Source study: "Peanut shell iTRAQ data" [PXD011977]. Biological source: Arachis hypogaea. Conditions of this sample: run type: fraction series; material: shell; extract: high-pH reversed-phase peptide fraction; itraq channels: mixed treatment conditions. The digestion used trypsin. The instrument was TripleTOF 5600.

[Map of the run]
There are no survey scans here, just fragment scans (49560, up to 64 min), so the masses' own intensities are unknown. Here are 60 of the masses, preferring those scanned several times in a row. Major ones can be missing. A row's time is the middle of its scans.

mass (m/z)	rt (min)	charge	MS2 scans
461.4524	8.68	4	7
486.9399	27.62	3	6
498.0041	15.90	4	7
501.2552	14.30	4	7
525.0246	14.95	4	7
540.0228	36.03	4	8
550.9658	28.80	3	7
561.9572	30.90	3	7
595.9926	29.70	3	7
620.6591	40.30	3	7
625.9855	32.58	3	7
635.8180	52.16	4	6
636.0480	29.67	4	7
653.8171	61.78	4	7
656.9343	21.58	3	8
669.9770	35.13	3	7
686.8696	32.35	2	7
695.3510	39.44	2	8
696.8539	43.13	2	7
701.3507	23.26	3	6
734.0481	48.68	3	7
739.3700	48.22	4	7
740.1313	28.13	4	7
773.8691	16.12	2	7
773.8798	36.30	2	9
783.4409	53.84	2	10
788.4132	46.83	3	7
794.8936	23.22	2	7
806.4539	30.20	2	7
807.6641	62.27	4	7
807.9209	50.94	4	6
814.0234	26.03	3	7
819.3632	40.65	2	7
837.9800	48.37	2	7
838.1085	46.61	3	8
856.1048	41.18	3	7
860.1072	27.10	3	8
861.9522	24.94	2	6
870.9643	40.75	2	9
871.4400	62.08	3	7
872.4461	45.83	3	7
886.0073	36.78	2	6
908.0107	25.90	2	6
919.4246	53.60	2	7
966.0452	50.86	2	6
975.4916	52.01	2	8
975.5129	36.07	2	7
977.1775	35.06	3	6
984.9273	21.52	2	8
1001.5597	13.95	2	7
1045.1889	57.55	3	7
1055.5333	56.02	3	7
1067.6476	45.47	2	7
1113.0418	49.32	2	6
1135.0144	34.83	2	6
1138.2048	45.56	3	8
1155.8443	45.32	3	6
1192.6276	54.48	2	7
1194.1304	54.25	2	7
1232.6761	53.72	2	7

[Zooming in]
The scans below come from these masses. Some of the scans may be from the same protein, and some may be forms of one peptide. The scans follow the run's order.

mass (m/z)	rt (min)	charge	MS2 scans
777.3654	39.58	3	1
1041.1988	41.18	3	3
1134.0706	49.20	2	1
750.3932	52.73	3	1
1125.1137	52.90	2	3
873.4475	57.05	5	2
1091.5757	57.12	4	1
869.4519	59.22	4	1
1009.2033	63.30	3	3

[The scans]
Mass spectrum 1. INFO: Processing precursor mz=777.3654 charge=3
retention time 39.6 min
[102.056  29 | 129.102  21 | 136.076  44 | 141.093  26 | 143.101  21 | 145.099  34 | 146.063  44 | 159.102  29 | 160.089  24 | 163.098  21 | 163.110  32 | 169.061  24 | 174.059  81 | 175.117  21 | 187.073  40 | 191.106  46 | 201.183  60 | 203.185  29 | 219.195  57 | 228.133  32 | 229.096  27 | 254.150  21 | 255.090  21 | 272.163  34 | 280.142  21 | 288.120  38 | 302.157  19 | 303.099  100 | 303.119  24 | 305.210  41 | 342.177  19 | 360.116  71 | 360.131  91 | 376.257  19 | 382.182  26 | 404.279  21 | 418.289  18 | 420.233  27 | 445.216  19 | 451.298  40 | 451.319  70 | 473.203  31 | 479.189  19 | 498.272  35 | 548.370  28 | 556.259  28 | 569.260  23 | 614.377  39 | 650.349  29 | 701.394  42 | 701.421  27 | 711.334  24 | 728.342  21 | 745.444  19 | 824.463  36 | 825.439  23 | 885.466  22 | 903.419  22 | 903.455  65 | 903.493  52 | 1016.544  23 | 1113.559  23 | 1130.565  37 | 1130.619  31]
Identified fragments: 451.319 [y1 +K(+304.21)] | 614.377 [y2 +Y] | 701.421 [y3 +S] | 903.455 [y5 +SD] | 1016.544 [y6 +I] | 1130.619 [y7 +N] | 174.059 [b1 +(+42.01)-M] | 303.099 [b2 +E] | 360.116 [b3 +G] | 473.203 [b4 +I] | 885.466 [y5-18] | 1113.559 [y7-17] | 556.259 [b5-18] | 146.063 [a1] | 445.216 [a4] | 254.150 [internal-GIT-18] | 272.163 [internal-GIT] | 288.120 [internal-TEG] | 342.177 [internal-NNI] | 102.056 [immonium E] | 136.076 [immonium Y] | 305.210 [cleaved tag]
Peptide: (+42.01)-MEGITEGVNNINISDSYK(+304.21)
Confidence in the match: 0.99
Not ruled out: none
Source protein: DNA/RNA-binding protein Alba-like domain-containing protein (Ahy_A07g037378, A0A445CIK1)

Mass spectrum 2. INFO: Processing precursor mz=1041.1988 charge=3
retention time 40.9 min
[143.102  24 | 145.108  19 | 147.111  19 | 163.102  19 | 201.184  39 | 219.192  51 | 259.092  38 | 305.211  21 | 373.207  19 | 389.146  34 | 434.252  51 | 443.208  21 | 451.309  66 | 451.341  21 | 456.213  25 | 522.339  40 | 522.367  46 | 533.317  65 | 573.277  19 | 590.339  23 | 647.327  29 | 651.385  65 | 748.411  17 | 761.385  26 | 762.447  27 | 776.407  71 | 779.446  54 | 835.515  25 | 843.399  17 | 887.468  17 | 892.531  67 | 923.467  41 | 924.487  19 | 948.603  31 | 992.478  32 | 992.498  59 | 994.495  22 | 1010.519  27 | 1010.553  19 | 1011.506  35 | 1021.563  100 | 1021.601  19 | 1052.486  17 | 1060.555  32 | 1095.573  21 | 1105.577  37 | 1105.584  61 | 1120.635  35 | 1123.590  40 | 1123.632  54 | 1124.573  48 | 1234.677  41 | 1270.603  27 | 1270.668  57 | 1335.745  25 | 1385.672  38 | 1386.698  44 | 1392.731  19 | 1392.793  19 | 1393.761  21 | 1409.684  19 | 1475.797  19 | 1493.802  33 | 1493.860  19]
Identified fragments: 451.309 [y1 +K(+304.21)] | 522.367 [y2 +A] | 651.385 [y3 +E] | 779.446 [y4 +Q] | 892.531 [y5 +L] | 1021.601 [y6 +E] | 1120.635 [y7 +V] | 1234.677 [y8 +N] | 1335.745 [y9 +T] | 1392.793 [y10 +G] | 1493.802 [y11 +T] | 434.252 [b1 +(+304.21)-E] | 533.317 [b2 +V] | 590.339 [b3 +G] | 776.407 [b5 +GE] | 923.467 [b6 +F] | 1010.519 [b7 +S] | 1123.590 [b8 +I] | 1270.668 [b9 +F] | 1385.672 [b10 +D] | 762.447 [y4-17] | 1475.797 [y11-18] | 992.498 [b7-18] | 1105.584 [b8-18] | 748.411 [a5] | 305.211 [cleaved tag] | 1386.698 [b10+i]
Peptide: (+304.21)-EVGGEFSIFDGSVTGTNVELQEAK(+304.21)
Confidence in the match: 0.99
Not ruled out: none
Source protein: Activator of Hsp90 ATPase AHSA1-like N-terminal domain-containing protein (Ahy_B06g080137, A0A444YH54)

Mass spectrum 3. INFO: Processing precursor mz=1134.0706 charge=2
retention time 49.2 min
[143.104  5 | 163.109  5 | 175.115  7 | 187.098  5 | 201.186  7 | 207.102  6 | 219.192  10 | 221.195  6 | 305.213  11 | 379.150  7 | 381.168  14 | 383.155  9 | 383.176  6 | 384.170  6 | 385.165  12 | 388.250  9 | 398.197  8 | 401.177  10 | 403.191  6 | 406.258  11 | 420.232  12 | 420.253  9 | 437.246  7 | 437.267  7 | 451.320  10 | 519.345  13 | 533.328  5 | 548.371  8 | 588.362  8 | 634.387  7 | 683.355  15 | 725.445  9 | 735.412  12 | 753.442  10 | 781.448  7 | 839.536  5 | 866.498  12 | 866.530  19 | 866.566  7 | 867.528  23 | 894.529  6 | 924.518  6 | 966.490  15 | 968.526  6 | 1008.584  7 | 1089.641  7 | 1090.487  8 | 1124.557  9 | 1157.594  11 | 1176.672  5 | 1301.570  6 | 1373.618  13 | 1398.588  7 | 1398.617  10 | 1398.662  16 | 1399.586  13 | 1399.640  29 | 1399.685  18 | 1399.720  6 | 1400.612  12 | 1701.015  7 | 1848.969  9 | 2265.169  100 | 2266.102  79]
Identified fragments: 175.115 [y1 +R] | 437.246 [y3 +VY] | 966.490 [y8] | 1373.618 [y11 +YED] | 420.232 [b1 +(+304.21)-D] | 533.328 [b2 +L] | 634.387 [b3 +T] | 781.448 [b4 +F] | 894.529 [b5 +L] | 305.213 [cleaved tag]
Peptide: (+304.21)-DLTFLYEDATIEDVYR
Confidence in the match: 0.90
Not ruled out: none
Source protein: Stromal processing peptidase, chloroplastic (Ahy_B05g078707, A0A444Z7U2)
Likely also present: (+304.21)-TISFIPPDGSFDLMTYR, 2+, precursor 1132.58. Ions: 519.345 [b2] | 683.355 [y5] | 753.442 [b4] | 866.530 [b5] | 1301.570 [y11]

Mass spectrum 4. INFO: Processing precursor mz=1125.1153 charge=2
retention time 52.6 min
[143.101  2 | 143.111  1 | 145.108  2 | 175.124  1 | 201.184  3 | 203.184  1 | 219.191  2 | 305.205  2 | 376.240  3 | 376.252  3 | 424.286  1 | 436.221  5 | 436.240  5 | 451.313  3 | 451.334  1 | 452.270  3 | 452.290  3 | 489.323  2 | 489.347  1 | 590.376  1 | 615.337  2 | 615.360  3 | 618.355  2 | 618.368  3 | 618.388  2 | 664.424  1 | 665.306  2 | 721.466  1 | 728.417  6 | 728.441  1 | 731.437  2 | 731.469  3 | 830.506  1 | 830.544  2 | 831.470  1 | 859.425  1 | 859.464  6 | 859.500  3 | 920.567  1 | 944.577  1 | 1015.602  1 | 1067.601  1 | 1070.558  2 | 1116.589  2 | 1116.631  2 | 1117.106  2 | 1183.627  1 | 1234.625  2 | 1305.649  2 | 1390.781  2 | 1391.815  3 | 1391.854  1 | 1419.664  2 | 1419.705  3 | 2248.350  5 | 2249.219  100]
Identified fragments: 175.124 [y1 +R] | 436.221 [y4 +GGF] | 665.306 [y6 +ND] | 1234.625 [y12] | 1305.649 [y13 +A] | 1419.705 [y14 +N] | 376.252 [b1 +(+304.21)-A] | 489.323 [b2 +L] | 618.368 [b3 +E] | 731.469 [b4 +L] | 830.544 [b5 +V] | 944.577 [b6 +N] | 1015.602 [b7 +A] | 590.376 [a3] | 1116.589 [parent-17^2] | 2249.219 [parent] | 1117.106 [parent-17^2+i]
Peptide: (+304.21)-ALELVNAGATNLINDGGFR
Confidence in the match: 0.99
Not ruled out: none
Source protein: GDSL esterase/lipase (Ahy_A06g027294, A0A445CN60)
Likely also present: (+304.21)-FYIMPNIFGAAGGGVK(+304.21), 2+, precursor 1125.63. Ions: 664.424 [y4] | 721.466 [y5] | 728.441 [b3] | 859.464 [b4] | 1070.558 [b6] | 1391.815 [y12]

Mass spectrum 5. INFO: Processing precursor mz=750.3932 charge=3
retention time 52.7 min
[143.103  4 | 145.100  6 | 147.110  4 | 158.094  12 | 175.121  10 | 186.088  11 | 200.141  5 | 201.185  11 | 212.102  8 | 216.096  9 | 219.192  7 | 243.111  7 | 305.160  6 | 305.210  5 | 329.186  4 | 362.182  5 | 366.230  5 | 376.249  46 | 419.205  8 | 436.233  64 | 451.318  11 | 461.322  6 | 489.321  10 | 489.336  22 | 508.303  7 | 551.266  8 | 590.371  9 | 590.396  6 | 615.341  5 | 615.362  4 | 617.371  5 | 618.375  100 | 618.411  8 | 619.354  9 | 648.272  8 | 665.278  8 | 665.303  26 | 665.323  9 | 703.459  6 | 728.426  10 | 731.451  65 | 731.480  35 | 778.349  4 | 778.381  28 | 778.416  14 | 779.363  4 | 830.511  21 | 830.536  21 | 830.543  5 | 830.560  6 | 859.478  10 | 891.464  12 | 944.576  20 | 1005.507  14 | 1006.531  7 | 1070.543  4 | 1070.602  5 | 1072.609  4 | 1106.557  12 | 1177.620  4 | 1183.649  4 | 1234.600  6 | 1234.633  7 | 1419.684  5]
Same neutral mass as scan 4, in a different charge state and at about the same time. Recurring here: scan 4's b3, b4, b5, b6, y1, y6, y12 and y14.
Identified fragments: 175.121 [y1 +R] | 436.233 [y4 +GGF] | 551.266 [y5 +D] | 665.303 [y6 +N] | 778.381 [y7 +I] | 891.464 [y8 +L] | 1005.507 [y9 +N] | 1106.557 [y10 +T] | 1177.620 [y11 +A] | 1234.633 [y12 +G] | 1419.684 [y14 +NA] | 376.249 [b1 +(+304.21)-A] | 489.336 [b2 +L] | 618.375 [b3 +E] | 731.451 [b4 +L] | 830.536 [b5 +V] | 944.576 [b6 +N] | 1072.609 [b8 +AG] | 158.094 [y1-17] | 305.160 [y2-17] | 362.182 [y3-17] | 419.205 [y4-17] | 648.272 [y6-17] | 461.322 [a2] | 590.371 [a3] | 703.459 [a4] | 186.088 [internal-NA] | 216.096 [internal-TN] | 243.111 [internal-NAG] | 329.186 [internal-TNL] | 305.210 [cleaved tag]
Peptide: (+304.21)-ALELVNAGATNLINDGGFR
Confidence in the match: 0.99
Not ruled out: none
Source protein: GDSL esterase/lipase (Ahy_A06g027294, A0A445CN60)

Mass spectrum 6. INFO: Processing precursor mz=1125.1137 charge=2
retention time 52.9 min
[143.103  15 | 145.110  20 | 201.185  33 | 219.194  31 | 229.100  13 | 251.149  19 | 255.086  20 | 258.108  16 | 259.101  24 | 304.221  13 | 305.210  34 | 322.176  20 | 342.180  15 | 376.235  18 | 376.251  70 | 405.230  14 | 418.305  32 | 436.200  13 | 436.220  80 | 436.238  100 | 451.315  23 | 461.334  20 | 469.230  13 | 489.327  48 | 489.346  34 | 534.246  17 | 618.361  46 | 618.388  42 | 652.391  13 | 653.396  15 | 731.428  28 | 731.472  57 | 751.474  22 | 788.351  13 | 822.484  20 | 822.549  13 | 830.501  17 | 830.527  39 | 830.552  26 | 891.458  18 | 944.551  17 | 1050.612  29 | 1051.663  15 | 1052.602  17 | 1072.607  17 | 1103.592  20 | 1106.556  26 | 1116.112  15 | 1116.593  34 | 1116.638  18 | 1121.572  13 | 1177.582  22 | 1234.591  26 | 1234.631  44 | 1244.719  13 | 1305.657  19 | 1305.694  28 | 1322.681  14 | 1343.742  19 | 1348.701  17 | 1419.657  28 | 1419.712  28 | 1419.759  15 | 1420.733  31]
Same precursor as scan 4 and at about the same time. The peaks in common include scan 4's b1, b2, b4, b5, y12, y13 and y14.
Identified fragments: 322.176 [y2 +FR] | 436.238 [y4 +GG] | 891.458 [y8] | 1106.556 [y10 +TN] | 1177.582 [y11 +A] | 1234.631 [y12 +G] | 1305.657 [y13 +A] | 1419.712 [y14 +N] | 376.251 [b1 +(+304.21)-A] | 489.327 [b2 +L] | 618.388 [b3 +E] | 731.472 [b4 +L] | 830.527 [b5 +V] | 944.551 [b6 +N] | 1072.607 [b8 +AG] | 1244.719 [b10 +AT] | 534.246 [y5-17] | 461.334 [a2] | 1116.112 [parent-18^2] | 1116.593 [parent-17^2] | 342.180 [internal-VNAG] | 305.210 [cleaved tag] | 1420.733 [y14+i]
Peptide: (+304.21)-ALELVNAGATNLINDGGFR
Confidence in the match: 0.99
Not ruled out: none
Source protein: GDSL esterase/lipase (Ahy_A06g027294, A0A445CN60)

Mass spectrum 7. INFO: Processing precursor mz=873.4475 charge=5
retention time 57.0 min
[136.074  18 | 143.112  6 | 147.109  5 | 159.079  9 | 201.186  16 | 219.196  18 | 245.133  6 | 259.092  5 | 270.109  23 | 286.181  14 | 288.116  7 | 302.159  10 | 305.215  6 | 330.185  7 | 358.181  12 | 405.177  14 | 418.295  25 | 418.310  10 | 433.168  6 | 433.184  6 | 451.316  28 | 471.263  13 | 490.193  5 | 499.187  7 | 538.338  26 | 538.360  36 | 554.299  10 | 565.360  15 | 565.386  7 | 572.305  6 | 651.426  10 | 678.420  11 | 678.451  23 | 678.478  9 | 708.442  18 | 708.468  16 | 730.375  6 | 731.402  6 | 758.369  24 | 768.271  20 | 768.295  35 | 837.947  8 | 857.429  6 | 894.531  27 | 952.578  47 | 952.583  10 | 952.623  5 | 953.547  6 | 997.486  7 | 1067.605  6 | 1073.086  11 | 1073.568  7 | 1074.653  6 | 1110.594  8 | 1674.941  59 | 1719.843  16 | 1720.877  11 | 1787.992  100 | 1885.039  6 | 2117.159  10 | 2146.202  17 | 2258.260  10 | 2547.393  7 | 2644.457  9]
Identified fragments: 451.316 [y1 +K(+304.21)] | 538.360 [y2 +S] | 651.426 [y3 +L] | 708.468 [y4 +G] | 952.578 [y6 +PF] | 1067.605 [y7 +D] | 1719.843 [y13] | 418.295 [b1 +(+304.21)-I] | 565.360 [b2 +F] | 678.451 [b3 +L] | 1074.653 [b7] | 1674.941 [b12] | 837.947 [b12^2] | 1787.992 [b13 +I] | 894.531 [b13^2] | 1885.039 [b14 +P] | 1073.086 [b16^2 +PY] | 2258.260 [b17 +L] | 2644.457 [b21] | 159.079 [internal-TG] | 270.109 [internal-PGD] | 288.116 [internal-TGE] | 433.168 [internal-PGDY] | 471.263 [internal-IPPY] | 490.193 [internal-PGDYG] | 499.187 [internal-DYGY] | 572.305 [internal-PPYLT] | 136.074 [immonium Y] | 305.215 [cleaved tag]
Peptide: (+304.21)-IFLPEGLLDRSEIPPYLTGEVPGDYGYDPFGLSK(+304.21)
Confidence in the match: 0.90
Not ruled out: none
Source protein: Chlorophyll a-b binding protein, chloroplastic (Ahy_B05g074170, A0A444YY35)

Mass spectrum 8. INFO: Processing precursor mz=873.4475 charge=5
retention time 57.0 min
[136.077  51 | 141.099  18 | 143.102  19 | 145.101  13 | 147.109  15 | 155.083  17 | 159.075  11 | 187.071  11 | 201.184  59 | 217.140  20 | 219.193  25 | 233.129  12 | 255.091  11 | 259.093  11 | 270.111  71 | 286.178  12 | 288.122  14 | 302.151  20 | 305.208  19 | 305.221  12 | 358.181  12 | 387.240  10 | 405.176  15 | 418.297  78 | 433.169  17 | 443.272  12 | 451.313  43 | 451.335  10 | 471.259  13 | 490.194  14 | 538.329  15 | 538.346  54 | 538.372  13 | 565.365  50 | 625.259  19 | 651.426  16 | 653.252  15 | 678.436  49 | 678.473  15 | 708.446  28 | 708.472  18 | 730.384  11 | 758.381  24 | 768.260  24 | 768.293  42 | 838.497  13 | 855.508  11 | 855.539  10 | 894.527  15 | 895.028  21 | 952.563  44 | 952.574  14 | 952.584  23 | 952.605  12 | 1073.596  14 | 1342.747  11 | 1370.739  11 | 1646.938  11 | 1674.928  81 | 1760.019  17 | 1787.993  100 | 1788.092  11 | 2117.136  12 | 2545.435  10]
The same precursor as scan 7 and at about the same time. Shared peaks include scan 7's b3, b12, b13, b13^2, y1, y2, y3 and y6.
Identified fragments: 451.313 [y1 +K(+304.21)] | 538.346 [y2 +S] | 651.426 [y3 +L] | 708.446 [y4 +G] | 855.539 [y5 +F] | 952.574 [y6 +P] | 418.297 [b1 +(+304.21)-I] | 565.365 [b2 +F] | 678.436 [b3 +L] | 1674.928 [b12] | 1787.993 [b13 +I] | 894.527 [b13^2] | 2545.435 [b20] | 838.497 [y5-17] | 1646.938 [a12] | 1760.019 [a13] | 155.083 [internal-PG] | 159.075 [internal-TG] | 187.071 [internal-EG] | 270.111 [internal-PGD] | 288.122 [internal-TGE] | 302.151 [internal-PFG] | 358.181 [internal-PPY] | 433.169 [internal-PGDY] | 471.259 [internal-IPPY] | 490.194 [internal-PGDYG] | 653.252 [internal-PGDYGY] | 136.077 [immonium Y] | 305.208 [cleaved tag] | 895.028 [b13^2+i]
Peptide: (+304.21)-IFLPEGLLDRSEIPPYLTGEVPGDYGYDPFGLSK(+304.21)
Confidence in the match: 0.90
Not ruled out: none
Source protein: Chlorophyll a-b binding protein, chloroplastic (Ahy_B05g074170, A0A444YY35)

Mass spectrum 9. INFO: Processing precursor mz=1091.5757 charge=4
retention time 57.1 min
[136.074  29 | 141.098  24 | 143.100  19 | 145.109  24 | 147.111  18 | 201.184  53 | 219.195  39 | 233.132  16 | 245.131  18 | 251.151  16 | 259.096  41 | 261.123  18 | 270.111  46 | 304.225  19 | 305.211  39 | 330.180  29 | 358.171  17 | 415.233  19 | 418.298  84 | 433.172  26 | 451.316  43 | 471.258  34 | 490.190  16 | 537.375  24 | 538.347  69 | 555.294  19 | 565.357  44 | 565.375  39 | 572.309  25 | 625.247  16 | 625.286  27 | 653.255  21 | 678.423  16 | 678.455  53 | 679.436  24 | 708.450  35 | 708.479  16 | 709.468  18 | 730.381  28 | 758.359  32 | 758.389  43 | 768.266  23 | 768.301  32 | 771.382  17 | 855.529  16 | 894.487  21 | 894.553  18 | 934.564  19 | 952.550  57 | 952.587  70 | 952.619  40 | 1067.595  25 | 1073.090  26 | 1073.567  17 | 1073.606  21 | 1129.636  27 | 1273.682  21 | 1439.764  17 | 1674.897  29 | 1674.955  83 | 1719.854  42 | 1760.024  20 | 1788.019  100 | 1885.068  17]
Same neutral mass as scan 7, in a different charge state and at about the same time. Recurring here: that scan's b13, b14, b16^2, y1, y2, y6, y7 and y13.
Identified fragments: 451.316 [y1 +K(+304.21)] | 538.347 [y2 +S] | 708.450 [y4 +GL] | 855.529 [y5 +F] | 952.587 [y6 +P] | 1067.595 [y7 +D] | 1719.854 [y13] | 418.298 [b1 +(+304.21)-I] | 565.357 [b2 +F] | 678.455 [b3 +L] | 1674.955 [b12] | 1788.019 [b13 +I] | 894.487 [b13^2] | 1885.068 [b14 +P] | 1073.090 [b16^2 +PY] | 1129.636 [b17^2 +L] | 934.564 [y6-18] | 537.375 [a2] | 1760.024 [a13] | 233.132 [internal-PY-28] | 245.131 [internal-PF] | 261.123 [internal-PY] | 270.111 [internal-PGD] | 358.171 [internal-PPY] | 415.233 [internal-PFGL] | 433.172 [internal-PGDY] | 471.258 [internal-IPPY] | 490.190 [internal-PGDYG] | 572.309 [internal-PPYLT] | 653.255 [internal-PGDYGY] | 136.074 [immonium Y] | 305.211 [cleaved tag] | 1073.606 [b16^2+i]
Peptide: (+304.21)-IFLPEGLLDRSEIPPYLTGEVPGDYGYDPFGLSK(+304.21)
Confidence in the match: 0.90
Not ruled out: none
Source protein: Chlorophyll a-b binding protein, chloroplastic (Ahy_B05g074170, A0A444YY35)

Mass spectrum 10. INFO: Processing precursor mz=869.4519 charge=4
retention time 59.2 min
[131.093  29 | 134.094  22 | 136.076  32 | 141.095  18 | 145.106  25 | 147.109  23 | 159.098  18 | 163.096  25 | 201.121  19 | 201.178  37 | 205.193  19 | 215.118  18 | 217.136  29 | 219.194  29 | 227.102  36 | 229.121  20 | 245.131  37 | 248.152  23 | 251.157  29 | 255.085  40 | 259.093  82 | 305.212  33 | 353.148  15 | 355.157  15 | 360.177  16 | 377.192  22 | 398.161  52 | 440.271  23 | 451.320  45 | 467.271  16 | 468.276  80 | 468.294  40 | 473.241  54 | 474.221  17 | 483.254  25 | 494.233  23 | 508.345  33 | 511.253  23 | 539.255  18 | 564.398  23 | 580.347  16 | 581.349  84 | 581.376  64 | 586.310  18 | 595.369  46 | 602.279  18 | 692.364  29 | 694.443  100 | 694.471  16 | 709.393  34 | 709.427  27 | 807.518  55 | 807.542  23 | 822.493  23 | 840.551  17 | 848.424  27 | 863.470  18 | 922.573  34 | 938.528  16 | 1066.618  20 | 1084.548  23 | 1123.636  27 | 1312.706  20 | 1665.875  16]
Identified fragments: 451.320 [y1 +K(+304.21)] | 508.345 [y2 +G] | 595.369 [y3 +S] | 709.427 [y4 +N] | 822.493 [y5 +I] | 1312.706 [y9] | 468.276 [b1 +(+304.21)-Y] | 581.349 [b2 +I] | 694.443 [b3 +I] | 807.518 [b4 +L] | 922.573 [b5 +N(+0.98)] | 1066.618 [b7 +GS] | 1123.636 [b8 +G] | 692.364 [y4-17] | 440.271 [a1] | 473.241 [internal-PFLD] | 511.253 [internal-PEGNI] | 136.076 [immonium Y] | 305.212 [cleaved tag]
Peptide: (+304.21)-YIILN(+0.98)GSGATPEGNIPFLDLFDINSGK(+304.21)
Confidence in the match: 0.95
Not ruled out: none
Source protein: Probable glutamyl endopeptidase, chloroplastic (Ahy_A06g027117, A0A445CMP0)

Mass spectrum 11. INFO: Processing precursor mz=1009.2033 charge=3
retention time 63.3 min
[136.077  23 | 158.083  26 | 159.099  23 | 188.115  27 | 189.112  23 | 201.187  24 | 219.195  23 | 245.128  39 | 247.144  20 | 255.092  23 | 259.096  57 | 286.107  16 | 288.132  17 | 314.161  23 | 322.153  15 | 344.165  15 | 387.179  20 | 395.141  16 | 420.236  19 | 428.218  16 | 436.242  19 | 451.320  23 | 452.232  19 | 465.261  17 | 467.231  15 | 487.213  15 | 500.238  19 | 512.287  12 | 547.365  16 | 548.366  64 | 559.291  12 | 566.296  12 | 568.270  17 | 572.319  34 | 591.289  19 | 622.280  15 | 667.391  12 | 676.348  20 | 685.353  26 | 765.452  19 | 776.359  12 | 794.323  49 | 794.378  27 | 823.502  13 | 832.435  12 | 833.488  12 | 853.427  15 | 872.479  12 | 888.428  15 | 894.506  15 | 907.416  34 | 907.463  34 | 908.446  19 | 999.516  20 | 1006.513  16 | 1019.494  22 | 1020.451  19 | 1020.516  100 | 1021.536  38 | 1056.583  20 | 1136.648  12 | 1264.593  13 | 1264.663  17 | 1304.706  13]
Identified fragments: 451.320 [y1 +K(+304.21)] | 548.366 [y2 +P] | 823.502 [y4 +FQ] | 894.506 [y5 +A] | 1136.648 [y7 +EI] | 420.236 [b1 +(+304.21)-D] | 622.280 [b3 +SD] | 794.323 [b5 +GD] | 907.416 [b6 +L] | 1020.516 [b7 +L] | 1264.663 [b9 +PF] | 872.479 [y13-18^2] | 776.359 [b5-18] | 1021.536 [b7+i]
Peptide: (+304.21)-DSDGDLLPFVLDALNEIAFQPK(+304.21)
Confidence in the match: 0.99
Not ruled out: none
Source protein: Stromal processing peptidase, chloroplastic (Ahy_B05g078707, A0A444Z7U2)

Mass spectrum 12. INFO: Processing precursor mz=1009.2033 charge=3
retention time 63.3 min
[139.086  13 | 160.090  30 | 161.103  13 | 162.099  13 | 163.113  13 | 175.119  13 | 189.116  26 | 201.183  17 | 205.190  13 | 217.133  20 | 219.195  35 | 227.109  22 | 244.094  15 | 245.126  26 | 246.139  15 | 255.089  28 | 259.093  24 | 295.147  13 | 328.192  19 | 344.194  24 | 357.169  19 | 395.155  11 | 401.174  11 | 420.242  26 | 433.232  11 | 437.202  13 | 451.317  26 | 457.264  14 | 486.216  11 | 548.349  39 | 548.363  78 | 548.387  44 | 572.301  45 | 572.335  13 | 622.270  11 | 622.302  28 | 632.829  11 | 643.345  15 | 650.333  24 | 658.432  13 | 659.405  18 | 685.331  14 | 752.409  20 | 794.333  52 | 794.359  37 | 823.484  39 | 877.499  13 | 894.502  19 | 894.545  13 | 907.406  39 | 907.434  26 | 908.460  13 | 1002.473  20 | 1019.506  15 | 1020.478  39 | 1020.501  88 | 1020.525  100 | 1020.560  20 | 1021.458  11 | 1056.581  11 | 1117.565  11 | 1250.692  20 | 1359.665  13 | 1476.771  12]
The same precursor as scan 11 and at about the same time. Recurring here: scan 11's b1, b6, b7, y1, y2 and y4.
Identified fragments: 451.317 [y1 +K(+304.21)] | 548.363 [y2 +P] | 823.484 [y4 +FQ] | 894.545 [y5 +A] | 1250.692 [y8 +NEI] | 420.242 [b1 +(+304.21)-D] | 622.302 [b3 +SD] | 794.359 [b5 +GD] | 907.434 [b6 +L] | 1020.525 [b7 +L] | 1117.565 [b8 +P] | 1476.771 [b11 +FVL] | 659.405 [y3-17] | 877.499 [y5-17] | 1002.473 [b7-18] | 328.192 [internal-VLD] | 344.194 [internal-PFV] | 572.301 [internal-PFVLD] | 643.345 [internal-PFVLDA]
Peptide: (+304.21)-DSDGDLLPFVLDALNEIAFQPK(+304.21)
Confidence in the match: 0.99
Not ruled out: none
Source protein: Stromal processing peptidase, chloroplastic (Ahy_B05g078707, A0A444Z7U2)

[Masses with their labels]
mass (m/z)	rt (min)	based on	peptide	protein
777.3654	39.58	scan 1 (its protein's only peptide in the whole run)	(+42.01)-MEGITEGVNNINISDSYK(+304.21)	DNA/RNA-binding protein Alba-like domain-containing protein (A0A445CIK1) (rests on one peptide)
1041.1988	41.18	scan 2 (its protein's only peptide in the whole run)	(+304.21)-EVGGEFSIFDGSVTGTNVELQEAK(+304.21)	Activator of Hsp90 ATPase AHSA1-like N-terminal domain-containing protein (A0A444YH54) (rests on one peptide)
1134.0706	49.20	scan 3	(+304.21)-DLTFLYEDATIEDVYR	Stromal processing peptidase, chloroplastic (A0A444Z7U2)
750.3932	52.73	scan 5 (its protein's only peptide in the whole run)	(+304.21)-ALELVNAGATNLINDGGFR	GDSL esterase/lipase (A0A445CN60) (rests on one peptide)
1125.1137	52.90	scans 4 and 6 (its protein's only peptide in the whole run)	(+304.21)-ALELVNAGATNLINDGGFR	GDSL esterase/lipase (A0A445CN60) (rests on one peptide)
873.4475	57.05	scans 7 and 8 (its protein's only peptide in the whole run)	(+304.21)-IFLPEGLLDRSEIPPYLTGEVPGDYGYDPFGLSK(+304.21)	Chlorophyll a-b binding protein, chloroplastic (A0A444YY35) (rests on one peptide)
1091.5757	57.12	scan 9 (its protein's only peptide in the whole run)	(+304.21)-IFLPEGLLDRSEIPPYLTGEVPGDYGYDPFGLSK(+304.21)	Chlorophyll a-b binding protein, chloroplastic (A0A444YY35) (rests on one peptide)
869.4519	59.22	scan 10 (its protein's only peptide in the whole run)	(+304.21)-YIILN(+0.98)GSGATPEGNIPFLDLFDINSGK(+304.21)	Probable glutamyl endopeptidase, chloroplastic (A0A445CMP0) (rests on one peptide)
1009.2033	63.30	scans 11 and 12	(+304.21)-DSDGDLLPFVLDALNEIAFQPK(+304.21)	Stromal processing peptidase, chloroplastic (A0A444Z7U2)

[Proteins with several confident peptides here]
- Scans 3, 11 and 12: 2 peptides of Stromal processing peptidase, chloroplastic (Ahy_B05g078707, A0A444Z7U2). These scans cover residues 292-313 and 1192-1207 of its 1266 residues.